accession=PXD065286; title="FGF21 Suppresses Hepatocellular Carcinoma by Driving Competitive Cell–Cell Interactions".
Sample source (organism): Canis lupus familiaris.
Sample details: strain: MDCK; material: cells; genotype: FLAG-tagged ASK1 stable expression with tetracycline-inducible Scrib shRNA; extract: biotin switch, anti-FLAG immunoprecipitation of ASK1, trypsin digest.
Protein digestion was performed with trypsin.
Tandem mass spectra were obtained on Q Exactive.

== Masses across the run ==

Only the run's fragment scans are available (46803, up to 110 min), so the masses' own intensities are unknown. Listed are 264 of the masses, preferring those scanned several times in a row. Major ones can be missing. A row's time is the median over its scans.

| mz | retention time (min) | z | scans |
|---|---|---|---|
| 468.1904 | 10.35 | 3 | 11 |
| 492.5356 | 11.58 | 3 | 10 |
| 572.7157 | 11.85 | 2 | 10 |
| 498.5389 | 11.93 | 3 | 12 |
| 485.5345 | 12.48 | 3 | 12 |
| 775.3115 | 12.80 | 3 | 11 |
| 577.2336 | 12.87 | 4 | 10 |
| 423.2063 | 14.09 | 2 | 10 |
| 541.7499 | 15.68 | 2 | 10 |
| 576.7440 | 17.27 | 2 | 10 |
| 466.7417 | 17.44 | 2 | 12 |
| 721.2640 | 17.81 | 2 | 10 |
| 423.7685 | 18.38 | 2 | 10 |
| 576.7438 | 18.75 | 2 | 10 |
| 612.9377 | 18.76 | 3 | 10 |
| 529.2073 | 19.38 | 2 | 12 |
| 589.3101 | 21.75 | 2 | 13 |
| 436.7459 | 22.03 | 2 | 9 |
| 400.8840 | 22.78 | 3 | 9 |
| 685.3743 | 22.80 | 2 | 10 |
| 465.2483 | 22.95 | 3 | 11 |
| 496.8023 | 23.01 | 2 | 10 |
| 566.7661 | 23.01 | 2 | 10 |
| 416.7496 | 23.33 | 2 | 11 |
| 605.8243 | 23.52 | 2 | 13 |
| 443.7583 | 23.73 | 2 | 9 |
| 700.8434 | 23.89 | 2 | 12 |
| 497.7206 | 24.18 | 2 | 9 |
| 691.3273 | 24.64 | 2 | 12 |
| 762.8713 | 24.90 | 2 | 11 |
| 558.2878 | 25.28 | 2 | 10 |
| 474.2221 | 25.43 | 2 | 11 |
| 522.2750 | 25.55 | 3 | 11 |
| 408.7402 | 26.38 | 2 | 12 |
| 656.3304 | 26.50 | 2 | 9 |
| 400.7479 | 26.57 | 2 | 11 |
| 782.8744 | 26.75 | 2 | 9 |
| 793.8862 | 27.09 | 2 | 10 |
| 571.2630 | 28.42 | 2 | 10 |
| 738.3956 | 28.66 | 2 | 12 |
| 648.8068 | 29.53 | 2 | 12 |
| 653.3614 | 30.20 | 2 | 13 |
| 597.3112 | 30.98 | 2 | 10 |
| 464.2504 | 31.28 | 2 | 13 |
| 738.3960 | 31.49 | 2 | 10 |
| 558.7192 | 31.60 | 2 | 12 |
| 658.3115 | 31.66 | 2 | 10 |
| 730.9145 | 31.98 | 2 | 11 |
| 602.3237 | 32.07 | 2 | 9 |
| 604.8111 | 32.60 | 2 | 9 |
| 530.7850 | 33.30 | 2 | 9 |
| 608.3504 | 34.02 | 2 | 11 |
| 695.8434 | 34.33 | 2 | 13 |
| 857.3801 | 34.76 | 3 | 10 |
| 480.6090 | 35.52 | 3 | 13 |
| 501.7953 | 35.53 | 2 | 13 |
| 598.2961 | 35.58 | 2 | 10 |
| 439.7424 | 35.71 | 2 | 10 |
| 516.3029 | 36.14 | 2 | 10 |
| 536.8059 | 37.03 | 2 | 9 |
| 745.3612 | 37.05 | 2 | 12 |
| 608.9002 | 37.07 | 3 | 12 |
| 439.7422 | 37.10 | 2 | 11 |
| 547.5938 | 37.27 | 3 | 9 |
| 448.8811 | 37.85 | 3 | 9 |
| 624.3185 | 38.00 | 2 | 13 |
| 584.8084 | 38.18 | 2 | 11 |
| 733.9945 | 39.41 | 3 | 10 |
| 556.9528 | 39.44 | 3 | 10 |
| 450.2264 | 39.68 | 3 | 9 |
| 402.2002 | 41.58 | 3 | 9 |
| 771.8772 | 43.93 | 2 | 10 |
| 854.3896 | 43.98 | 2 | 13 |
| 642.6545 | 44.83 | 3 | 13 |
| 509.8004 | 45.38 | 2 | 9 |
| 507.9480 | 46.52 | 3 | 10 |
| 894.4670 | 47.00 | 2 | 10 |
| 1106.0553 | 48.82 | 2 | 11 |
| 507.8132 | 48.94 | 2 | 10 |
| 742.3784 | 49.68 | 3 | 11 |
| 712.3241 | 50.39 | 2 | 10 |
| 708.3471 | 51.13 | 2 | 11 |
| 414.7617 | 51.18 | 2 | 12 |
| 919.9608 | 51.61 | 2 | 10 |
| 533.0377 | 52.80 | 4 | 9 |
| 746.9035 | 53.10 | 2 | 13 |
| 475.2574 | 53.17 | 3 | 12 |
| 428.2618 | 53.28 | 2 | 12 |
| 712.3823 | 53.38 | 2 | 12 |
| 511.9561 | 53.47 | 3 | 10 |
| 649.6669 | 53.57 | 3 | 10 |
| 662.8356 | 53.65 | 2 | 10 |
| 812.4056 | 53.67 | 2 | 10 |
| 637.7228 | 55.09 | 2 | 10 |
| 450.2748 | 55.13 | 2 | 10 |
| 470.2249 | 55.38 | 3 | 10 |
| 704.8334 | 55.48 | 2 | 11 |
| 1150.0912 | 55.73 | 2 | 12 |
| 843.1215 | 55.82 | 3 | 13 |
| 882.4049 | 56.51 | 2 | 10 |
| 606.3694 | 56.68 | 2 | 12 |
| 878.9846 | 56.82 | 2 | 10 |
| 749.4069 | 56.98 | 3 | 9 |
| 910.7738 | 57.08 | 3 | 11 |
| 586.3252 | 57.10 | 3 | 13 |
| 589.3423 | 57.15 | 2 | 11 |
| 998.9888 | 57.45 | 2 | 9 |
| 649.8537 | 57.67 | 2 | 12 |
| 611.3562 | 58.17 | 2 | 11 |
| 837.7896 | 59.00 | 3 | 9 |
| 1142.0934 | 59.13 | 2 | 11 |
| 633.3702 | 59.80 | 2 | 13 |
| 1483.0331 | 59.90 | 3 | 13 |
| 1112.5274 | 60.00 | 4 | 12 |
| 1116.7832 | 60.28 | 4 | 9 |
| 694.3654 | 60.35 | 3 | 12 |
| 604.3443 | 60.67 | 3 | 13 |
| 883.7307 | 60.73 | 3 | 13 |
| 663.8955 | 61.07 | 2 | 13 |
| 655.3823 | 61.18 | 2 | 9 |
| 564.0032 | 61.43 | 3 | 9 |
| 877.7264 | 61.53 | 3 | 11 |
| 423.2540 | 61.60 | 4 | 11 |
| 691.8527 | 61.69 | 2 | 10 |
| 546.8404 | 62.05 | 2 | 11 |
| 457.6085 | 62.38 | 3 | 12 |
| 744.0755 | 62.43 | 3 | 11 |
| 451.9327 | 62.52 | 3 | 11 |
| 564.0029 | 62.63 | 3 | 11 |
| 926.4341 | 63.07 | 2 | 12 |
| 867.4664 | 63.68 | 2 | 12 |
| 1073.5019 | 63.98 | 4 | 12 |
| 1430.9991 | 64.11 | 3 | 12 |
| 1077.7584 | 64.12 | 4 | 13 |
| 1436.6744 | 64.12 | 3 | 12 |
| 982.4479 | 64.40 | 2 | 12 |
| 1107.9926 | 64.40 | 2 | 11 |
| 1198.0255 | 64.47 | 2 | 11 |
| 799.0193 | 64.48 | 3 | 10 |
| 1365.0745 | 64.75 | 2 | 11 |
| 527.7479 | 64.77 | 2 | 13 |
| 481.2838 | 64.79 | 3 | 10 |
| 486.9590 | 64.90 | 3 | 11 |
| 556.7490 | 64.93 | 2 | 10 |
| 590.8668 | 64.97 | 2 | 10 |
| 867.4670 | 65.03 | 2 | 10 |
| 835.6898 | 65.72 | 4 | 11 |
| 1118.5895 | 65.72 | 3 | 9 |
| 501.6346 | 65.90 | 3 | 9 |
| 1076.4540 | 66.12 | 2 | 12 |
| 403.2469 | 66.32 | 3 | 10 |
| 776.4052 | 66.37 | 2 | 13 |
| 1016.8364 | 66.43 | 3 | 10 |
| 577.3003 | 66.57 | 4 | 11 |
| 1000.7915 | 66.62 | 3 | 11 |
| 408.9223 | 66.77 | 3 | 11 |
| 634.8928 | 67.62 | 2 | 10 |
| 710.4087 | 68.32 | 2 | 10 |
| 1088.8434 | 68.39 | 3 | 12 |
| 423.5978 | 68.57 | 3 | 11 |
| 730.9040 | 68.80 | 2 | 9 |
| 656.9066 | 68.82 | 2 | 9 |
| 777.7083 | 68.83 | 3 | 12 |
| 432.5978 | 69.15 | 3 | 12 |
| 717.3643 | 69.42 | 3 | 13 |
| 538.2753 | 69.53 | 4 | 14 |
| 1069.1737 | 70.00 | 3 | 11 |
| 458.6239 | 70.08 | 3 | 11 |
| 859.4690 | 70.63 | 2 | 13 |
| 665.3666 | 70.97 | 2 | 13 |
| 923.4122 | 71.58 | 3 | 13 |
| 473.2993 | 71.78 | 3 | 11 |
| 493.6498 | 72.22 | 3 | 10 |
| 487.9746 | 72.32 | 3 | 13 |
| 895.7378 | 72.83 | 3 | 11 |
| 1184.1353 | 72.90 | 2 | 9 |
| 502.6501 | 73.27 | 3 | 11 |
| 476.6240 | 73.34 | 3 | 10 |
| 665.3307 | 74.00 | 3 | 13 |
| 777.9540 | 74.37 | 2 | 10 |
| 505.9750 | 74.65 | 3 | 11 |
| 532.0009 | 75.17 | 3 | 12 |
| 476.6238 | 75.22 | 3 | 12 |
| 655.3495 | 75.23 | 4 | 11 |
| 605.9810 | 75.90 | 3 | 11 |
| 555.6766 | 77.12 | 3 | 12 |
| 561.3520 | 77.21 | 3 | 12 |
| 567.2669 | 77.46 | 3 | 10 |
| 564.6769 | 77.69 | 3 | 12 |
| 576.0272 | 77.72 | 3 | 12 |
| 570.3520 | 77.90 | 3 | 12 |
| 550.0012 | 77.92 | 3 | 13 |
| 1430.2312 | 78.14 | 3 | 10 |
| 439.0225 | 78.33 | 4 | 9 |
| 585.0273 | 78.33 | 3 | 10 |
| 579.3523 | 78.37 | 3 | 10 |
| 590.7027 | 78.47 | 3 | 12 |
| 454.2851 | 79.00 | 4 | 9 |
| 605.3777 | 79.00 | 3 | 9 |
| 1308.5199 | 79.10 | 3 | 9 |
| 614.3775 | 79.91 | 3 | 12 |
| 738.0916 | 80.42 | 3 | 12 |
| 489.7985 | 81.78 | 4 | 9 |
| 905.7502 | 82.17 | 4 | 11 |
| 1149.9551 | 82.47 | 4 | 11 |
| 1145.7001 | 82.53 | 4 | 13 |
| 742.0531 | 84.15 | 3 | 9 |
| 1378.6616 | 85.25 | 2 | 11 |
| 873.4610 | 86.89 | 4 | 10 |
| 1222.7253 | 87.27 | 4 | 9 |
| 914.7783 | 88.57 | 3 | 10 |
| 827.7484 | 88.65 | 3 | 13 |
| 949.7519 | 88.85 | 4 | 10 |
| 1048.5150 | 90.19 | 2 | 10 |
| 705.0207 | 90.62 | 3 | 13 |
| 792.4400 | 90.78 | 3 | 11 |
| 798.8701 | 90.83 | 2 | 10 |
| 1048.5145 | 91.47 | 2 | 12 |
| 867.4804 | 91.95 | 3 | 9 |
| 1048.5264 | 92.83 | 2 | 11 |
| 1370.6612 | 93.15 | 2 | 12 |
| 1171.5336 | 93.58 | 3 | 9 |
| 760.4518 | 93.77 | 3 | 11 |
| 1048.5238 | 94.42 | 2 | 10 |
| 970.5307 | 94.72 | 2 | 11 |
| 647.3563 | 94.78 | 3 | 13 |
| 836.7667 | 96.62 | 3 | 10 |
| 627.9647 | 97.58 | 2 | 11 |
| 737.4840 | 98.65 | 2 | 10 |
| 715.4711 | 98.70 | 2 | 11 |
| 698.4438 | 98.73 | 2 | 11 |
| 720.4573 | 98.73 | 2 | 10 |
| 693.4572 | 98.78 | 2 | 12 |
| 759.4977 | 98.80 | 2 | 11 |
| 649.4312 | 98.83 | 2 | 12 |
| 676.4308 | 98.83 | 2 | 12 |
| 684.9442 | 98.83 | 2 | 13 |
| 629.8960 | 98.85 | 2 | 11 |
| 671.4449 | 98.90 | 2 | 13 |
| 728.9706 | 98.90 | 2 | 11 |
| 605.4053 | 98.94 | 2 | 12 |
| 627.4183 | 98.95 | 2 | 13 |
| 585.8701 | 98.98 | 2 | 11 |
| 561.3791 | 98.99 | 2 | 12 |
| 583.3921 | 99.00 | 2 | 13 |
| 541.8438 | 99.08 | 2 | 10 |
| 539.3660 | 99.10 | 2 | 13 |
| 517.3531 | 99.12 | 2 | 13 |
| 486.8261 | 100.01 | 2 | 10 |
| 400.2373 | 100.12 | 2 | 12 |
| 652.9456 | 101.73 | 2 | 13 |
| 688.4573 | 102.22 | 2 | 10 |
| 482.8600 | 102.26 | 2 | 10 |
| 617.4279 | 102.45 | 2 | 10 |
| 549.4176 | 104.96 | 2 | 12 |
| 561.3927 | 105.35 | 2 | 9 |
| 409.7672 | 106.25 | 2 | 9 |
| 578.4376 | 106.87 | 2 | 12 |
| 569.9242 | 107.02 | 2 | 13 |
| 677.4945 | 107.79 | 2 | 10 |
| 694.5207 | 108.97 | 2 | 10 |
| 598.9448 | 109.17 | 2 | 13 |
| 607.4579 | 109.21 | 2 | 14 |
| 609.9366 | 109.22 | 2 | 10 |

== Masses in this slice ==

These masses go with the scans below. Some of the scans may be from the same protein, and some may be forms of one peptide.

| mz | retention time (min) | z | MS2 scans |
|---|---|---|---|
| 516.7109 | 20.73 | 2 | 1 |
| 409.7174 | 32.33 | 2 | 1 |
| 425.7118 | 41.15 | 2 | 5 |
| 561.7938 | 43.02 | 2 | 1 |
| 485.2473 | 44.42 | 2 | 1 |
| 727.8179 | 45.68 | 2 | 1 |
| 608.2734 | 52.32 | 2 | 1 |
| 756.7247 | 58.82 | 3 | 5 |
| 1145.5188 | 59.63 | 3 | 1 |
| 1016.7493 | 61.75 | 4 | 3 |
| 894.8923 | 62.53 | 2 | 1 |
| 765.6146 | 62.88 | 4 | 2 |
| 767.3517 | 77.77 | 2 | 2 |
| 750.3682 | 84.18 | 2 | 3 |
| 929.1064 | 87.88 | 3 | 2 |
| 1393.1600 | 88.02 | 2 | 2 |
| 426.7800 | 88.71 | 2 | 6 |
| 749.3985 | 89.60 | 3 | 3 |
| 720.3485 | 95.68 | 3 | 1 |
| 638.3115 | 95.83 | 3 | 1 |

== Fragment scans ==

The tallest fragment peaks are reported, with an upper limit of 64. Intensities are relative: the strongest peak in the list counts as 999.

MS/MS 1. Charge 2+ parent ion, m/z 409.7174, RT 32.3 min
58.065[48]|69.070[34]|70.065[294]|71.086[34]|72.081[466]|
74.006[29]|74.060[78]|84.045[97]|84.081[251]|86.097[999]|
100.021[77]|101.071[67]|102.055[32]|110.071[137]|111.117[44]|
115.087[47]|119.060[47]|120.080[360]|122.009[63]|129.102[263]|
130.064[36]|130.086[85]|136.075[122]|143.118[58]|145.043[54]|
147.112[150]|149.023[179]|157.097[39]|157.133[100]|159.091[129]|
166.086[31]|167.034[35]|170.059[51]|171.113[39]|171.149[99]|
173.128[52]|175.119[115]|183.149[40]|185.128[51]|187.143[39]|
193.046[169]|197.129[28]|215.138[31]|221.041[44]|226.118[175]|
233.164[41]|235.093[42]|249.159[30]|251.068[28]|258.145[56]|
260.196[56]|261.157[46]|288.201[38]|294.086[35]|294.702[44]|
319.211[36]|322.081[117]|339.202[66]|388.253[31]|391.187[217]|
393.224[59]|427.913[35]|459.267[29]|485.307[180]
Ions assigned: 147.112 is y1, 260.196 is y2, 388.253 is y3, 485.307 is y4, 221.041 is b2, 129.102 is y1-H2O, 130.086 is y1-NH3, 193.046 is a2, 339.202 is int(LPQ), 70.065 is imm(P), 84.045 is imm(Q-NH3), 84.081 is imm(K-NH3), 86.097 is imm(L/I), 101.071 is imm(Q)
Best match: AC[+45.9877]LPQIK
Certainty: 75%
From: Copine-3 (A0A8C0REI1), if the peptide is right

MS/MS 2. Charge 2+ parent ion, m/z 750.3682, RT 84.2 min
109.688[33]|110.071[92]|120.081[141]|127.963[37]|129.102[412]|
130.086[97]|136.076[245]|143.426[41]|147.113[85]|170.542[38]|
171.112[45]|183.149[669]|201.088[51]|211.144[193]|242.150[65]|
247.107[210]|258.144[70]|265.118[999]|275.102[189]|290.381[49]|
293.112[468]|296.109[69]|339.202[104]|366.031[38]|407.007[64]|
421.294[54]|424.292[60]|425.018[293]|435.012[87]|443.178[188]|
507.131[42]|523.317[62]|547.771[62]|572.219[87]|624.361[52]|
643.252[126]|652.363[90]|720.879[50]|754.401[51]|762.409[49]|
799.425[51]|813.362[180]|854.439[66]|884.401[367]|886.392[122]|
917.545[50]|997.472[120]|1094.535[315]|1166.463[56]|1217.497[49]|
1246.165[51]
Ions assigned: 147.113 is y1, 296.109 is y2, 443.178 is y3, 572.219 is y4, 643.252 is y5, 813.362 is y7, 884.401 is y8, 997.472 is y9, 1094.535 is y10, 547.771 is y10++, 293.112 is b2, 129.102 is y1-H2O, 130.086 is y1-NH3, 275.102 is b2-H2O, 265.118 is a2, 171.112 is int(GL), 183.149 is int(LP-CO), 201.088 is int(AE), 211.144 is int(LP), 242.150 is int(IAG), 339.202 is int(PIAG), 120.081 is imm(F), 136.076 is imm(Y)
Best match: EYLPIAGLAEFC[+45.9877]K
Certainty: 90%
From: Aspartate aminotransferase (GOT2, A0A8I3MPF7)

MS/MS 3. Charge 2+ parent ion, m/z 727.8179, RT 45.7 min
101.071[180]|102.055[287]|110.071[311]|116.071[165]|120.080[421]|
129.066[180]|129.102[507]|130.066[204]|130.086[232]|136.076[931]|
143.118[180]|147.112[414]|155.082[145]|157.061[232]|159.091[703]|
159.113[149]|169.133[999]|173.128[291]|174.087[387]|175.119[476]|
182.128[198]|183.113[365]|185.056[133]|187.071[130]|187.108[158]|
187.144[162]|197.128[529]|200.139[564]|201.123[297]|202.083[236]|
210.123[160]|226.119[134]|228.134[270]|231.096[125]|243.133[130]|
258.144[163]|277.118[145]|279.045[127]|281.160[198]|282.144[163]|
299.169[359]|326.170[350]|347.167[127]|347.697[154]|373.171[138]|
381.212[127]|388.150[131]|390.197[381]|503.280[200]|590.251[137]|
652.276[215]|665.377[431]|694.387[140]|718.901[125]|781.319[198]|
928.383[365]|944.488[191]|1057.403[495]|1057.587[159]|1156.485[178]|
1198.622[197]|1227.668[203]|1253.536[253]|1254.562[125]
Ions assigned: 147.112 is y1, 390.197 is y3, 503.280 is y4, 652.276 is y5, 781.319 is y6, 928.383 is y7, 1156.485 is y9, 1253.536 is y10, 202.083 is b2, 129.102 is y1-H2O, 130.086 is y1-NH3, 258.144 is y2-H2O, 373.171 is y3-NH3, 185.056 is b2-NH3, 174.087 is a2, 326.170 is int(PVE), 102.055 is imm(E), 120.080 is imm(F)
Best match: NSPVEFEC[+45.9877]INEK
Certainty: 90%
From: Copine-3 (A0A8C0REI1)

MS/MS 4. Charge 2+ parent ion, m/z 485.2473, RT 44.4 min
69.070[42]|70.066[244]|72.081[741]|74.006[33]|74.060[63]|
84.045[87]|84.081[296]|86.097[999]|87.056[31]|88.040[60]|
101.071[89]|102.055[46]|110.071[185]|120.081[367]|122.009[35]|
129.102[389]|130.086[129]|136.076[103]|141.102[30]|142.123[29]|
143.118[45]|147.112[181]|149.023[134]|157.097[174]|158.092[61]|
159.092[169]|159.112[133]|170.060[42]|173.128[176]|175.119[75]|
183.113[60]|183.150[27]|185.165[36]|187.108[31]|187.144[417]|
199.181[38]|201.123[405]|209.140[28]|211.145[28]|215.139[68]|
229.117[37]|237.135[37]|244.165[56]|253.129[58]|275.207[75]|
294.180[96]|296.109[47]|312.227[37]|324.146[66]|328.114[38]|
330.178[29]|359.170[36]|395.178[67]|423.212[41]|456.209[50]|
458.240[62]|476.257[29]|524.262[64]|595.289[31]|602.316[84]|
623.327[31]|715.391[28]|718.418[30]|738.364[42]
Ions assigned: 147.112 is y1, 296.109 is y2, 395.178 is y3, 595.289 is y5, 157.097 is b2, 130.086 is y1-NH3, 458.240 is b5-H2O, 129.102 is a2, 72.081 is imm(V), 74.060 is imm(T), 84.081 is imm(K-NH3), 120.081 is imm(F)
Best match: VGAFTVVC[+45.9877]K
Certainty: 90%
From: Aspartate aminotransferase (GOT2, A0A8I3MPF7)

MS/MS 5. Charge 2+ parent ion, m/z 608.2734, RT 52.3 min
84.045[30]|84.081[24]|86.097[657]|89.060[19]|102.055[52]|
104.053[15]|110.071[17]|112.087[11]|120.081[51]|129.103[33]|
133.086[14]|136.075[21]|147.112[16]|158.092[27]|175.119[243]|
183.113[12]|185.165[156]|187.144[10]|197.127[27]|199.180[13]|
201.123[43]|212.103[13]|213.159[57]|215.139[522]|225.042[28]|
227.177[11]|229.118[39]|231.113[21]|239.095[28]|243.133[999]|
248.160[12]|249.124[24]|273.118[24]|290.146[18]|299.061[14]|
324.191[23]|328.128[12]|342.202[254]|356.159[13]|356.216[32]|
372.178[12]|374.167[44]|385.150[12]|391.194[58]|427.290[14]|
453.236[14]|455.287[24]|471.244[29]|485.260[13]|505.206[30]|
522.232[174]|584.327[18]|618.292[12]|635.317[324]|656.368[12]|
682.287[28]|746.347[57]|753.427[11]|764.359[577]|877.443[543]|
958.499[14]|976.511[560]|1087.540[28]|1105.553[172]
Ions assigned: 147.112 is y1, 248.160 is y2, 682.287 is y6, 129.103 is y1-H2O, 102.055 is a1, 249.124 is a2, 84.045 is imm(E-H2O), 84.081 is imm(K-NH3), 86.097 is imm(L/I), 120.081 is imm(F)
Best match: EFSGLGDC[+45.9877]LTK
Certainty: 90%
From: a variant or close relative of ADP/ATP translocase (SLC25A5, A0A8C0NJF3)

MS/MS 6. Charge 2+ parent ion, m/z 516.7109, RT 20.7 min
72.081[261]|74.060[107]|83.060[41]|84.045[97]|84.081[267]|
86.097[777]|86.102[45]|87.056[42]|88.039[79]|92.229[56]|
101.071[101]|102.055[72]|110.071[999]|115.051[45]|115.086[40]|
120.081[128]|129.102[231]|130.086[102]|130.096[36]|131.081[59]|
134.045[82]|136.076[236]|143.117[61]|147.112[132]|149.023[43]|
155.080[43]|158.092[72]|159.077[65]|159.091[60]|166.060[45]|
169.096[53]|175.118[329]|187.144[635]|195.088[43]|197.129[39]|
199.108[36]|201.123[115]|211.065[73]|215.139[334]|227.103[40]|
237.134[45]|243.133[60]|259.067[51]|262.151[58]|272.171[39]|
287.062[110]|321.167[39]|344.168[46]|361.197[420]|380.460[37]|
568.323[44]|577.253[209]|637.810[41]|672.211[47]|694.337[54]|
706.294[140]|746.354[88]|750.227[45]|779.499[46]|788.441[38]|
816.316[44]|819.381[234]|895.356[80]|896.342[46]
Ions assigned: 175.118 is y1, 361.197 is y2, 746.354 is y6, 895.356 is y7, 287.062 is b2, 158.092 is y1-NH3, 344.168 is y2-NH3, 259.067 is a2, 72.081 is imm(V), 87.056 is imm(N), 88.039 is imm(D), 110.071 is imm(H), 159.091 is imm(W)
Best match: HC[+45.9877]NGVDWR
Certainty: 90%
From: Eukaryotic translation initiation factor 3 subunit D (EIF3D, A0A8P0TLB0)

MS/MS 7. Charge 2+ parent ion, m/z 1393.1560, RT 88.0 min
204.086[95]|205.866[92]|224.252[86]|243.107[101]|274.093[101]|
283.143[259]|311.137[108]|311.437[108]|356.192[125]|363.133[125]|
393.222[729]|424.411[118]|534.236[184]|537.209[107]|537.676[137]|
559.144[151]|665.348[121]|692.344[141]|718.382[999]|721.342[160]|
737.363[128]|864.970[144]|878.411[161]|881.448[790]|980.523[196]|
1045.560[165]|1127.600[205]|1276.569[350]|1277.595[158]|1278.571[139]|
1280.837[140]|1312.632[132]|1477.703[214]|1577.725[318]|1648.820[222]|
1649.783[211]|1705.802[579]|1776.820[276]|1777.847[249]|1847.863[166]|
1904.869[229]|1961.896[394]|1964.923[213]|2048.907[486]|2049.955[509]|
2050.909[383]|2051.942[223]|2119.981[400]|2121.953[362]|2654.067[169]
Ions assigned: 393.222 is y3, 718.382 is y6, 881.448 is y7, 980.523 is y8, 1127.600 is y9, 1276.569 is y10, 1577.725 is y13, 1705.802 is y15, 1776.820 is y16, 1847.863 is y17, 1961.896 is y19, 2048.907 is y20, 2119.981 is y21, 311.137 is b2, 737.363 is b7, 1904.869 is b20, 2049.955 is b21-H2O, 2050.909 is b21-NH3, 283.143 is a2, 243.107 is int(AGN), 356.192 is int(AGNL)
Best match: YFAGNLASGGAAGATSLC[+45.9877]FVYPLDFAR
Certainty: 90%
From: ADP/ATP translocase (SLC25A5, A0A8C0NJF3)

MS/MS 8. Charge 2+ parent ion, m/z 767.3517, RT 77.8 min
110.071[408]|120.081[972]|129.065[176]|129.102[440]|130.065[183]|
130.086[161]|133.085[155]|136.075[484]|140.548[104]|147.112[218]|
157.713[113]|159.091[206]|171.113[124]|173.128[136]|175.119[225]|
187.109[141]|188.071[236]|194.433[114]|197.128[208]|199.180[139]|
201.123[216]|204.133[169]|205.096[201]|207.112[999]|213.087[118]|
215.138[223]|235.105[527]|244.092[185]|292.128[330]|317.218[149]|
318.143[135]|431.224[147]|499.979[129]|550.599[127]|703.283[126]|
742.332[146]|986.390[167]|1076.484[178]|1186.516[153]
Ions assigned: 147.112 is y1, 204.133 is y2, 317.218 is y3, 742.332 is y6, 986.390 is y8, 1186.516 is y10, 235.105 is b2, 129.102 is y1-H2O, 130.086 is y1-NH3, 187.109 is y2-NH3, 431.224 is b4-H2O, 207.112 is a2, 171.113 is int(LG), 173.128 is int(TV-CO), 197.128 is int(LT-H2O), 201.123 is int(TV), 215.138 is int(LT), 120.081 is imm(F)
Best match: SFLTVEDC[+45.9877]FELGK
Certainty: 90%
From: Prolyl 4-hydroxylase subunit alpha-1 (P4HA1, A0A8C0PSC4)

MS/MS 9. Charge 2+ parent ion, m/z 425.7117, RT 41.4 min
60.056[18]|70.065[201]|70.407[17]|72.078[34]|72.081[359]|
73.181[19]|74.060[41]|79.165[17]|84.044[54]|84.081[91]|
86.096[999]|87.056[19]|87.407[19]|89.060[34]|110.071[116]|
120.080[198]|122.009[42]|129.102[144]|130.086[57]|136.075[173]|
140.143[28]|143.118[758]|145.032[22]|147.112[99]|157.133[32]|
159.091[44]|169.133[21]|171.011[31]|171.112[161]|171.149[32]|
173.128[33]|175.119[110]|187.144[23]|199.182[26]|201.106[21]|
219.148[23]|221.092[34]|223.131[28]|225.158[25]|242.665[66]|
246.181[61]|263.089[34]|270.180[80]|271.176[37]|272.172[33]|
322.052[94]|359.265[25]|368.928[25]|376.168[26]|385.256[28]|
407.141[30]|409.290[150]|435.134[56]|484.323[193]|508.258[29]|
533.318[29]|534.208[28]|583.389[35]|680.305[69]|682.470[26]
Ions assigned: 147.112 is y1, 246.181 is y2, 359.265 is y3, 508.258 is y4, 680.305 is y6, 171.112 is b2, 129.102 is y1-H2O, 130.086 is y1-NH3, 143.118 is a2, 263.089 is int(C[+45.9877]L), 322.052 is int(GDC[+45.9877]), 435.134 is int(LGDC[+45.9877]), 72.081 is imm(V), 84.081 is imm(K-NH3), 86.096 is imm(L/I)
Best match: GLGDC[+45.9877]LVK
Certainty: 90%
From: ADP/ATP translocase (SLC25A5, A0A8C0NJF3)

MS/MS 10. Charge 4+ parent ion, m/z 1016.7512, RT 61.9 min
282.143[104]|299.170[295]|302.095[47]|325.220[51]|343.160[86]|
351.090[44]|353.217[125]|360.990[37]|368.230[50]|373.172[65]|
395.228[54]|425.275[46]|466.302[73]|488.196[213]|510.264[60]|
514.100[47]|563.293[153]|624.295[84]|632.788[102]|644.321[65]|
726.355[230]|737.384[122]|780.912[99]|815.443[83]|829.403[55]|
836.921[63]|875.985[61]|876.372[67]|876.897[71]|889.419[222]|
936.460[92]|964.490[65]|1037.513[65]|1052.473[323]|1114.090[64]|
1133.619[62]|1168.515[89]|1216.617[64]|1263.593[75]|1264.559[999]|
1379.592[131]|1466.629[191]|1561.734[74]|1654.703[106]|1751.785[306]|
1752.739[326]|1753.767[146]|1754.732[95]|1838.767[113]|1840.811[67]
Ions assigned: no assignments
Best match: none found

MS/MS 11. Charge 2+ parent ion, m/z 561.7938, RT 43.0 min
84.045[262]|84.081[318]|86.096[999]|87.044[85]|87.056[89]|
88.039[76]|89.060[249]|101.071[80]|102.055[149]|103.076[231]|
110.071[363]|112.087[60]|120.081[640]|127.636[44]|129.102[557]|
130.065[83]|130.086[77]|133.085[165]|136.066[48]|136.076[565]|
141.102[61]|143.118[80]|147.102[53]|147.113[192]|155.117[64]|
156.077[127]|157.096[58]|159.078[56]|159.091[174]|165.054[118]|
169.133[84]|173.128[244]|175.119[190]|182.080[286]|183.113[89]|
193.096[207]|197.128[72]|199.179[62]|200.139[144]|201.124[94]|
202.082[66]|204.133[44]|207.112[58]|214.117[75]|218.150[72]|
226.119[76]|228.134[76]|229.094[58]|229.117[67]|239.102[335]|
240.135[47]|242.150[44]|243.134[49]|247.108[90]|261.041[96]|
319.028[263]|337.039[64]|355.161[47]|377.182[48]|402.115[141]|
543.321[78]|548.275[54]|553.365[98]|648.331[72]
Ions assigned: no assignments
Best match: unidentified

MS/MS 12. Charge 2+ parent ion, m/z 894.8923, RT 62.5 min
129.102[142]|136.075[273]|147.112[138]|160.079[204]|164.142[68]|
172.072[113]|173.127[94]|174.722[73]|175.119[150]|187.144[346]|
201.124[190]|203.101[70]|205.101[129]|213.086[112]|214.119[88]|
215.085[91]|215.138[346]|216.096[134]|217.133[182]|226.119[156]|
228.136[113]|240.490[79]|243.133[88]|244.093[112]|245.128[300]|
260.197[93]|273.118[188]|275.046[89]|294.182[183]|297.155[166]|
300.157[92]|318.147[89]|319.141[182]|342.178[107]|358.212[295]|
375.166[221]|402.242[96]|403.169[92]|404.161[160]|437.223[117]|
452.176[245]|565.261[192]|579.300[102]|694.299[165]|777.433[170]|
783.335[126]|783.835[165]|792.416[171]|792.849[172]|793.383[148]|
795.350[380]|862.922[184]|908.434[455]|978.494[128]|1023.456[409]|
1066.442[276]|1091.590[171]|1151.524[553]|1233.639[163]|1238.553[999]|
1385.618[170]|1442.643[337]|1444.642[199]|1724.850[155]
Ions assigned: 175.119 is y1, 452.176 is y3, 565.261 is y4, 694.299 is y5, 795.350 is y6, 908.434 is y7, 1023.456 is y8, 1151.524 is y10, 1238.553 is y11, 1385.618 is y12, 1442.643 is y13, 404.161 is b4, 215.085 is b2-H2O, 205.101 is a2, 319.141 is a3, 216.096 is int(SGA), 244.093 is int(GAD), 273.118 is int(TNG), 300.157 is int(ADL)
Best match: MTNGFSGADLTEIC[+45.9877]QR
Certainty: 90%
From: Transitional endoplasmic reticulum ATPase (VCP, A0A8C0NHS9)

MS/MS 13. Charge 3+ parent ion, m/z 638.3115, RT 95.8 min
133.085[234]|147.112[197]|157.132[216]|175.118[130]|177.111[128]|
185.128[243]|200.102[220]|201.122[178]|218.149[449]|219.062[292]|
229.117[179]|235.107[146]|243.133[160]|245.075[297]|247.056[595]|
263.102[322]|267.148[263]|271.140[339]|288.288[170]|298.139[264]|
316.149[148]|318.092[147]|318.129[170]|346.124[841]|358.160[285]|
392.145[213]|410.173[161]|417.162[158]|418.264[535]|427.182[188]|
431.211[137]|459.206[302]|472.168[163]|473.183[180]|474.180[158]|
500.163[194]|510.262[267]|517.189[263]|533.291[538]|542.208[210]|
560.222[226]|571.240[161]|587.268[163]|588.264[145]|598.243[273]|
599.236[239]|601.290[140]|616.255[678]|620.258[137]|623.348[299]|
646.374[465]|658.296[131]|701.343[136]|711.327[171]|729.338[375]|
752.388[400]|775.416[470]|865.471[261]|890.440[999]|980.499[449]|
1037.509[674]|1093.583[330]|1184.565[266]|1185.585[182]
Ions assigned: 147.112 is y1, 218.149 is y2, 418.264 is y4, 533.291 is y5, 267.148 is y5++, 646.374 is y6, 775.416 is y7, 890.440 is y8, 1037.509 is y9, 200.102 is b2, 271.140 is b3, 517.189 is b5, 616.255 is b6, 729.338 is b7, 201.122 is y2-NH3, 500.163 is b5-NH3, 598.243 is b6-H2O, 711.327 is b7-H2O, 588.264 is a6, 701.343 is a7, 157.132 is int(IA-CO), 185.128 is int(IA), 219.062 is int(PC[+45.9877]-CO), 229.117 is int(LD), 235.107 is int(FD-CO), 243.133 is int(EL), 245.075 is int(DE), 247.056 is int(PC[+45.9877]), 263.102 is int(FD), 298.139 is int(LDS-H2O), 316.149 is int(LDS), 318.092 is int(APC[+45.9877]), 346.124 is int(PC[+45.9877]V), 358.160 is int(DEL), 392.145 is int(FDE), 417.162 is int(APC[+45.9877]V), 459.206 is int(PC[+45.9877]VL), 473.183 is int(DELD)
Best match: QAAPC[+45.9877]VLFFDELDSIAK
Certainty: 90%
From: Transitional endoplasmic reticulum ATPase (VCP, A0A8C0NHS9)

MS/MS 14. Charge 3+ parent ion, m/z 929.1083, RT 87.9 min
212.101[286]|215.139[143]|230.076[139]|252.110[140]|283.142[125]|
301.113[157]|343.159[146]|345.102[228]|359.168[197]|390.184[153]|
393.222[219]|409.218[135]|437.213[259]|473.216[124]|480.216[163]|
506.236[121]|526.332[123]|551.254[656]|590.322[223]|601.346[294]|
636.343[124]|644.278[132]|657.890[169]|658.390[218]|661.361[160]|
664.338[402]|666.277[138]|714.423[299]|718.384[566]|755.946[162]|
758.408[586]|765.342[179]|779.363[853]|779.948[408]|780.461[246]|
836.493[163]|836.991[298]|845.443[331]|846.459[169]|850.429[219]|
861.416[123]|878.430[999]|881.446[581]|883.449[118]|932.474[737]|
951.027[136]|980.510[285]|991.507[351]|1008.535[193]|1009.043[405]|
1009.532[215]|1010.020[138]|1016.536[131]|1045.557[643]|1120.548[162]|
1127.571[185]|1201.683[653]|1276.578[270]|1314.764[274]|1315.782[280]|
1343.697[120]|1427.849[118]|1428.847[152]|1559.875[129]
The same neutral mass as scan 7, in a different charge state and at about the same time. Recurring here: scan 7's y3, y6, y7, y8 and y10.
Ions assigned: 393.222 is y3, 718.384 is y6, 881.446 is y7, 980.510 is y8, 1276.578 is y10, 283.142 is a2
Best match: YFAGNLASGGAAGATSLC[+45.9877]FVYPLDFAR
Certainty: 60%
From: ADP/ATP translocase (SLC25A5, A0A8C0NJF3), if the peptide is right

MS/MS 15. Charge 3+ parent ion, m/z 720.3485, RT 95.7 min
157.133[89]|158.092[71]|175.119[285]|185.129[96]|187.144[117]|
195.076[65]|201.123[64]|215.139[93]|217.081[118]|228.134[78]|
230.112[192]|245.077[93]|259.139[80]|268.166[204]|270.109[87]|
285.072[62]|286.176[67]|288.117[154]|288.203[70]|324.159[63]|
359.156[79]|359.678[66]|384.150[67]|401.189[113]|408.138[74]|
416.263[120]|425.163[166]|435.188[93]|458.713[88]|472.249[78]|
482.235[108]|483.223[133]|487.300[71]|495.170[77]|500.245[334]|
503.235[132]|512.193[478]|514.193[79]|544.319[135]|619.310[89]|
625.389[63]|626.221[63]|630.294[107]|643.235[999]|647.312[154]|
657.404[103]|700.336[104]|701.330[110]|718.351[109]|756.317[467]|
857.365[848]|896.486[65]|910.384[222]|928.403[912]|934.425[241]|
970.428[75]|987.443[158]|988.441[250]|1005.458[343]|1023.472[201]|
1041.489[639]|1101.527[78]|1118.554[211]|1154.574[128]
Ions assigned: 175.119 is y1, 425.163 is y3, 512.193 is y4, 643.235 is y5, 756.317 is y6, 857.365 is y7, 928.403 is y8, 1041.489 is y9, 1154.574 is y10, 230.112 is b2, 500.245 is b5, 647.312 is b6, 718.351 is b7, 934.425 is b9, 1005.458 is b10, 1118.554 is b11, 158.092 is y1-NH3, 408.138 is y3-NH3, 495.170 is y4-NH3, 910.384 is y8-H2O, 1023.472 is y9-H2O, 270.109 is b3-NH3, 384.150 is b4-NH3, 482.235 is b5-H2O, 483.223 is b5-NH3, 630.294 is b6-NH3, 700.336 is b7-H2O, 701.330 is b7-NH3, 987.443 is b10-H2O, 988.441 is b10-NH3, 1101.527 is b11-NH3, 259.139 is a3, 472.249 is a5, 157.133 is int(AI-CO), 185.129 is int(AI), 187.144 is int(TL-CO), 215.139 is int(TL), 217.081 is int(TD), 268.166 is int(LAT-H2O), 286.176 is int(LAT), 288.117 is int(ATD), 359.156 is int(ATDA), 435.188 is int(FATD)
Best match: TQGNVFATDAILATLMSC[+45.9877]TR
Certainty: 85%
From: Eukaryotic translation initiation factor 3 subunit D (EIF3D, A0A8P0TLB0)

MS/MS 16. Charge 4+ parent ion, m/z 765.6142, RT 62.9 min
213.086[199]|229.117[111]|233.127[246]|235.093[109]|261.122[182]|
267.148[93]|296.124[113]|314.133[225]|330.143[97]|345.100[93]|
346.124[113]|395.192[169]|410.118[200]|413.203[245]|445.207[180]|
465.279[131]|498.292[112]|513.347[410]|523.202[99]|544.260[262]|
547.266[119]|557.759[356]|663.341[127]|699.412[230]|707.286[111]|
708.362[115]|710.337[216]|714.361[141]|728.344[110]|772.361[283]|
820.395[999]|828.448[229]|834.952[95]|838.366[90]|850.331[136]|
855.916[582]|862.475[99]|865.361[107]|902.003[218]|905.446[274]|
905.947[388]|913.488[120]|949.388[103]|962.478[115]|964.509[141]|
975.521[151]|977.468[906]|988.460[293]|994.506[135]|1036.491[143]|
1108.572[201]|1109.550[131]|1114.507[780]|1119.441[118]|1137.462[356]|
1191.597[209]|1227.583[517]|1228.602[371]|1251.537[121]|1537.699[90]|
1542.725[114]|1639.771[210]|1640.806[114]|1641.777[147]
Ions assigned: 513.347 is y4, 699.412 is y6, 828.448 is y7, 1114.507 is y9, 557.759 is y9++, 1227.583 is y10, 714.361 is y12++, 1542.725 is y13, 1639.771 is y14, 820.395 is y14++, 547.266 is y14+++, 855.916 is y15++, 905.446 is y16++, 1036.491 is y18++, 544.260 is b5, 728.344 is b7, 988.460 is b9, 1137.462 is b10, 710.337 is b7-H2O, 1119.441 is b10-H2O, 213.086 is int(DP), 229.117 is int(VE), 233.127 is int(PY-CO), 261.122 is int(PY), 296.124 is int(TDP-H2O), 314.133 is int(TDP), 346.124 is int(ETD), 410.118 is int(PYC[+45.9877]), 413.203 is int(PDTV), 445.207 is int(PSPY), 523.202 is int(PYC[+45.9877]I), 663.341 is int(PDTVIH), 707.286 is int(PSPYC[+45.9877]I), 905.947 is y16++ isotope
Best match: VVETDPSPYC[+45.9877]IVAPDTVIHC[+45.9877]EGEPIKR
Certainty: 90%
From: Transitional endoplasmic reticulum ATPase (VCP, A0A8C0NHS9)

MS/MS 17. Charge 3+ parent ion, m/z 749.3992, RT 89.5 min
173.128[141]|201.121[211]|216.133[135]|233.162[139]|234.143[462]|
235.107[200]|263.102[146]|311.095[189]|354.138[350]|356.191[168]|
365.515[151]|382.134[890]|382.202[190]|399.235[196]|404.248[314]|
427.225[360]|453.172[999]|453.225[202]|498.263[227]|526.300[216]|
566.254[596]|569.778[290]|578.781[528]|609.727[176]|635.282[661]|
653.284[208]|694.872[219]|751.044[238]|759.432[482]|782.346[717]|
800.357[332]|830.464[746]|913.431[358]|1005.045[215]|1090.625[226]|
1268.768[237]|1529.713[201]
Ions assigned: 234.143 is y2, 404.248 is y4, 759.432 is y9, 830.464 is y10, 1090.625 is y12, 382.134 is b3, 453.172 is b4, 566.254 is b5, 653.284 is b6, 800.357 is b7, 913.431 is b8, 578.781 is b10++, 216.133 is y2-H2O, 635.282 is b6-H2O, 782.346 is b7-H2O, 569.778 is b10-H2O++, 354.138 is a3, 173.128 is int(LS-CO), 201.121 is int(LS), 235.107 is int(SF), 263.102 is int(DF)
Best match: [+42.0106]-SDHALSFLKDFLAGGVAAAVSK
Certainty: 99%
From: a variant or close relative of ADP/ATP translocase (SLC25A5, A0A8C0NJF3)

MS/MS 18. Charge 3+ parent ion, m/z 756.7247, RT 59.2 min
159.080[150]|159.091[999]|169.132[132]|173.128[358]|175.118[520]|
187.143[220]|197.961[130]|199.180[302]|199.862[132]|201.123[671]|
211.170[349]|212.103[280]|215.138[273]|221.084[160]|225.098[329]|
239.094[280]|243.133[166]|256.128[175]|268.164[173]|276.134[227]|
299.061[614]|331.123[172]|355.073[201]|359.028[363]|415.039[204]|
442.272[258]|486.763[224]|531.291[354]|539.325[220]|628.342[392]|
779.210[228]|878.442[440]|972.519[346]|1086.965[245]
Ions assigned: no assignments
Best match: not identified

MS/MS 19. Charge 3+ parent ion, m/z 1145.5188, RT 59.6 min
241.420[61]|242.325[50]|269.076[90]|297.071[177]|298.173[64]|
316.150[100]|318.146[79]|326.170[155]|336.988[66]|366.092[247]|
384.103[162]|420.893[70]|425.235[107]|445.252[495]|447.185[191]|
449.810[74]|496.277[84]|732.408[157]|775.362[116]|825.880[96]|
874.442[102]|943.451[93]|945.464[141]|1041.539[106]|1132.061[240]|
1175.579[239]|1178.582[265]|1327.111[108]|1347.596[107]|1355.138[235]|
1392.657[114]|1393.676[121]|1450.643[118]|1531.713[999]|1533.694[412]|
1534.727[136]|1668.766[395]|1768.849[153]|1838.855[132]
Ions assigned: 445.252 is y4, 775.362 is y8, 874.442 is y9, 945.464 is y10, 1175.579 is y12, 1531.713 is y16, 1668.766 is y17, 1838.855 is y19, 1132.061 is y23++, 1355.138 is y27++, 297.071 is b2, 384.103 is b3, 825.880 is y17-H2O++, 366.092 is b3-H2O, 269.076 is a2, 316.150 is int(SID), 326.170 is int(PEV), 425.235 is int(PEVV), 447.185 is int(PGYE), 496.277 is int(PEVVA)
Best match: C[+45.9877]FSIDNPGYEPEVVAVHPSGDMVAVGGTDGNVR
Certainty: 90%
From: WD repeat-containing protein 1 (A0A8C0SLU8)

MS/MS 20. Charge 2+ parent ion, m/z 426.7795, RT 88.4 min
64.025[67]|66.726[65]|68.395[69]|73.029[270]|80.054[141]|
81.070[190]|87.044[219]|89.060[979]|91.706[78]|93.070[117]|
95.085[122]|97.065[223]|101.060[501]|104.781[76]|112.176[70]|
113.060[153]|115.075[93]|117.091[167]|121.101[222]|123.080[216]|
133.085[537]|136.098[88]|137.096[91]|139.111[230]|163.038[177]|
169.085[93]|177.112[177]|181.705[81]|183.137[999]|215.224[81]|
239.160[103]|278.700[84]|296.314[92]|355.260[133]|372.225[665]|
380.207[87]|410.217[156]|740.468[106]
Ions assigned: no assignments
Best match: unidentified

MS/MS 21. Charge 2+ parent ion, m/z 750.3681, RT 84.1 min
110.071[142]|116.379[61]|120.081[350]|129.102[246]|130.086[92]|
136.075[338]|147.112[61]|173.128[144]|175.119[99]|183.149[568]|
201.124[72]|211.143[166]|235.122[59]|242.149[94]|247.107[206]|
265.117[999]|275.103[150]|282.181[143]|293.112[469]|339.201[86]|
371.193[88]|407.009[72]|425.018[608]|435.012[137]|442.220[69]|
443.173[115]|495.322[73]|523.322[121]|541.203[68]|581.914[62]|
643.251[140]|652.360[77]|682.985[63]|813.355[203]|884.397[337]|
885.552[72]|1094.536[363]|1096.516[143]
Same precursor as scan 2 and at about the same time. Recurring here: that scan's b2, y1, y3, y5, y7, y8 and y10.
Ions assigned: 147.112 is y1, 443.173 is y3, 643.251 is y5, 813.355 is y7, 884.397 is y8, 1094.536 is y10, 293.112 is b2, 129.102 is y1-H2O, 130.086 is y1-NH3, 275.103 is b2-H2O, 265.117 is a2, 183.149 is int(LP-CO), 211.143 is int(LP), 242.149 is int(IAG), 282.181 is int(PIA), 339.201 is int(PIAG), 371.193 is int(GLAE), 523.322 is int(PIAGLA), 120.081 is imm(F), 136.075 is imm(Y)
Best match: EYLPIAGLAEFC[+45.9877]K
Certainty: 90%
From: Aspartate aminotransferase (GOT2, A0A8I3MPF7)

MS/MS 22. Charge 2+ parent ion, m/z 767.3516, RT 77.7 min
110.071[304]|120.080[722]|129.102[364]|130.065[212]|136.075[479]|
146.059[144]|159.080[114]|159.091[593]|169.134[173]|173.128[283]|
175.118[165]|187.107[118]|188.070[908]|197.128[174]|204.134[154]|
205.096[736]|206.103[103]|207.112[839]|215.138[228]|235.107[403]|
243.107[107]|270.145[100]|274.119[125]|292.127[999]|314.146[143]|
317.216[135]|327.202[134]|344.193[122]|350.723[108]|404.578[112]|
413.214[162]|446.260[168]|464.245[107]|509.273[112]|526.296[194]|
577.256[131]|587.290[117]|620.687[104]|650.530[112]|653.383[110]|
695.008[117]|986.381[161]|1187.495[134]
The same precursor as scan 8 and at about the same time. Recurring here: scan 8's b2, y2, y3 and y8.
Ions assigned: 204.134 is y2, 317.216 is y3, 446.260 is y4, 986.381 is y8, 235.107 is b2, 129.102 is y1-H2O, 187.107 is y2-NH3, 207.112 is a2, 120.080 is imm(F)
Best match: SFLTVEDC[+45.9877]FELGK
Certainty: 90%
From: Prolyl 4-hydroxylase subunit alpha-1 (P4HA1, A0A8C0PSC4)

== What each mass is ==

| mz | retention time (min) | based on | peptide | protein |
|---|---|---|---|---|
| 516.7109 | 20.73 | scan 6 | HC[+45.9877]NGVDWR | EIF3D |
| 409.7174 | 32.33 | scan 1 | AC[+45.9877]LPQIK (uncertain) | Copine-3 (A0A8C0REI1), if the peptide is right |
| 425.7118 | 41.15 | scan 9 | GLGDC[+45.9877]LVK | SLC25A5 |
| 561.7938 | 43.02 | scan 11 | unknown | - |
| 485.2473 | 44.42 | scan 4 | VGAFTVVC[+45.9877]K | GOT2 |
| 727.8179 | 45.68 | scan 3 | NSPVEFEC[+45.9877]INEK | Copine-3 (A0A8C0REI1) |
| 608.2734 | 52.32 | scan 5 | EFSGLGDC[+45.9877]LTK | a variant or close relative of SLC25A5 |
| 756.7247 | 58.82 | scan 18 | unknown | - |
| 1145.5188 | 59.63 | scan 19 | C[+45.9877]FSIDNPGYEPEVVAVHPSGDMVAVGGTDGNVR | WD repeat-containing protein 1 (A0A8C0SLU8) |
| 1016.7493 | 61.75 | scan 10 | unknown | - |
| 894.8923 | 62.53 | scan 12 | MTNGFSGADLTEIC[+45.9877]QR | VCP |
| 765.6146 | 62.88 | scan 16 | VVETDPSPYC[+45.9877]IVAPDTVIHC[+45.9877]EGEPIKR | VCP |
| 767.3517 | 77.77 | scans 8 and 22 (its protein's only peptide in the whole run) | SFLTVEDC[+45.9877]FELGK | P4HA1 (rests on one peptide) |
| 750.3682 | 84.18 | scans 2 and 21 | EYLPIAGLAEFC[+45.9877]K | GOT2 |
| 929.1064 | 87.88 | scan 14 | YFAGNLASGGAAGATSLC[+45.9877]FVYPLDFAR (uncertain) | SLC25A5, if the peptide is right |
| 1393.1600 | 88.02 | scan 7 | YFAGNLASGGAAGATSLC[+45.9877]FVYPLDFAR | SLC25A5 |
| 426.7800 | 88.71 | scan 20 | unknown | - |
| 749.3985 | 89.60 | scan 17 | [+42.0106]-SDHALSFLKDFLAGGVAAAVSK | a variant or close relative of SLC25A5 |
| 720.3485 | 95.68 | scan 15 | TQGNVFATDAILATLMSC[+45.9877]TR | EIF3D |
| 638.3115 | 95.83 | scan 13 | QAAPC[+45.9877]VLFFDELDSIAK | VCP |

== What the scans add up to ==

- Scans 2, 4 and 21: 2 peptides of Aspartate aminotransferase (GOT2, A0A8I3MPF7). These scans cover residues 95-107 and 288-296 of its 486 residues.
- Scans 5, 7, 9 and 17: 4 peptides of ADP/ATP translocase (SLC25A5, A0A8C0NJF3) or of its close relatives. Scan 14 may belong here too.
- Scans 6 and 15: 2 peptides of Eukaryotic translation initiation factor 3 subunit D (EIF3D, A0A8P0TLB0). These scans cover residues 241-260 and 403-410 of its 563 residues.
- Scans 12, 13 and 16: 3 peptides of Transitional endoplasmic reticulum ATPase (VCP, A0A8C0NHS9). These scans cover residues 165-191, 568-584 and 678-693 of its 806 residues.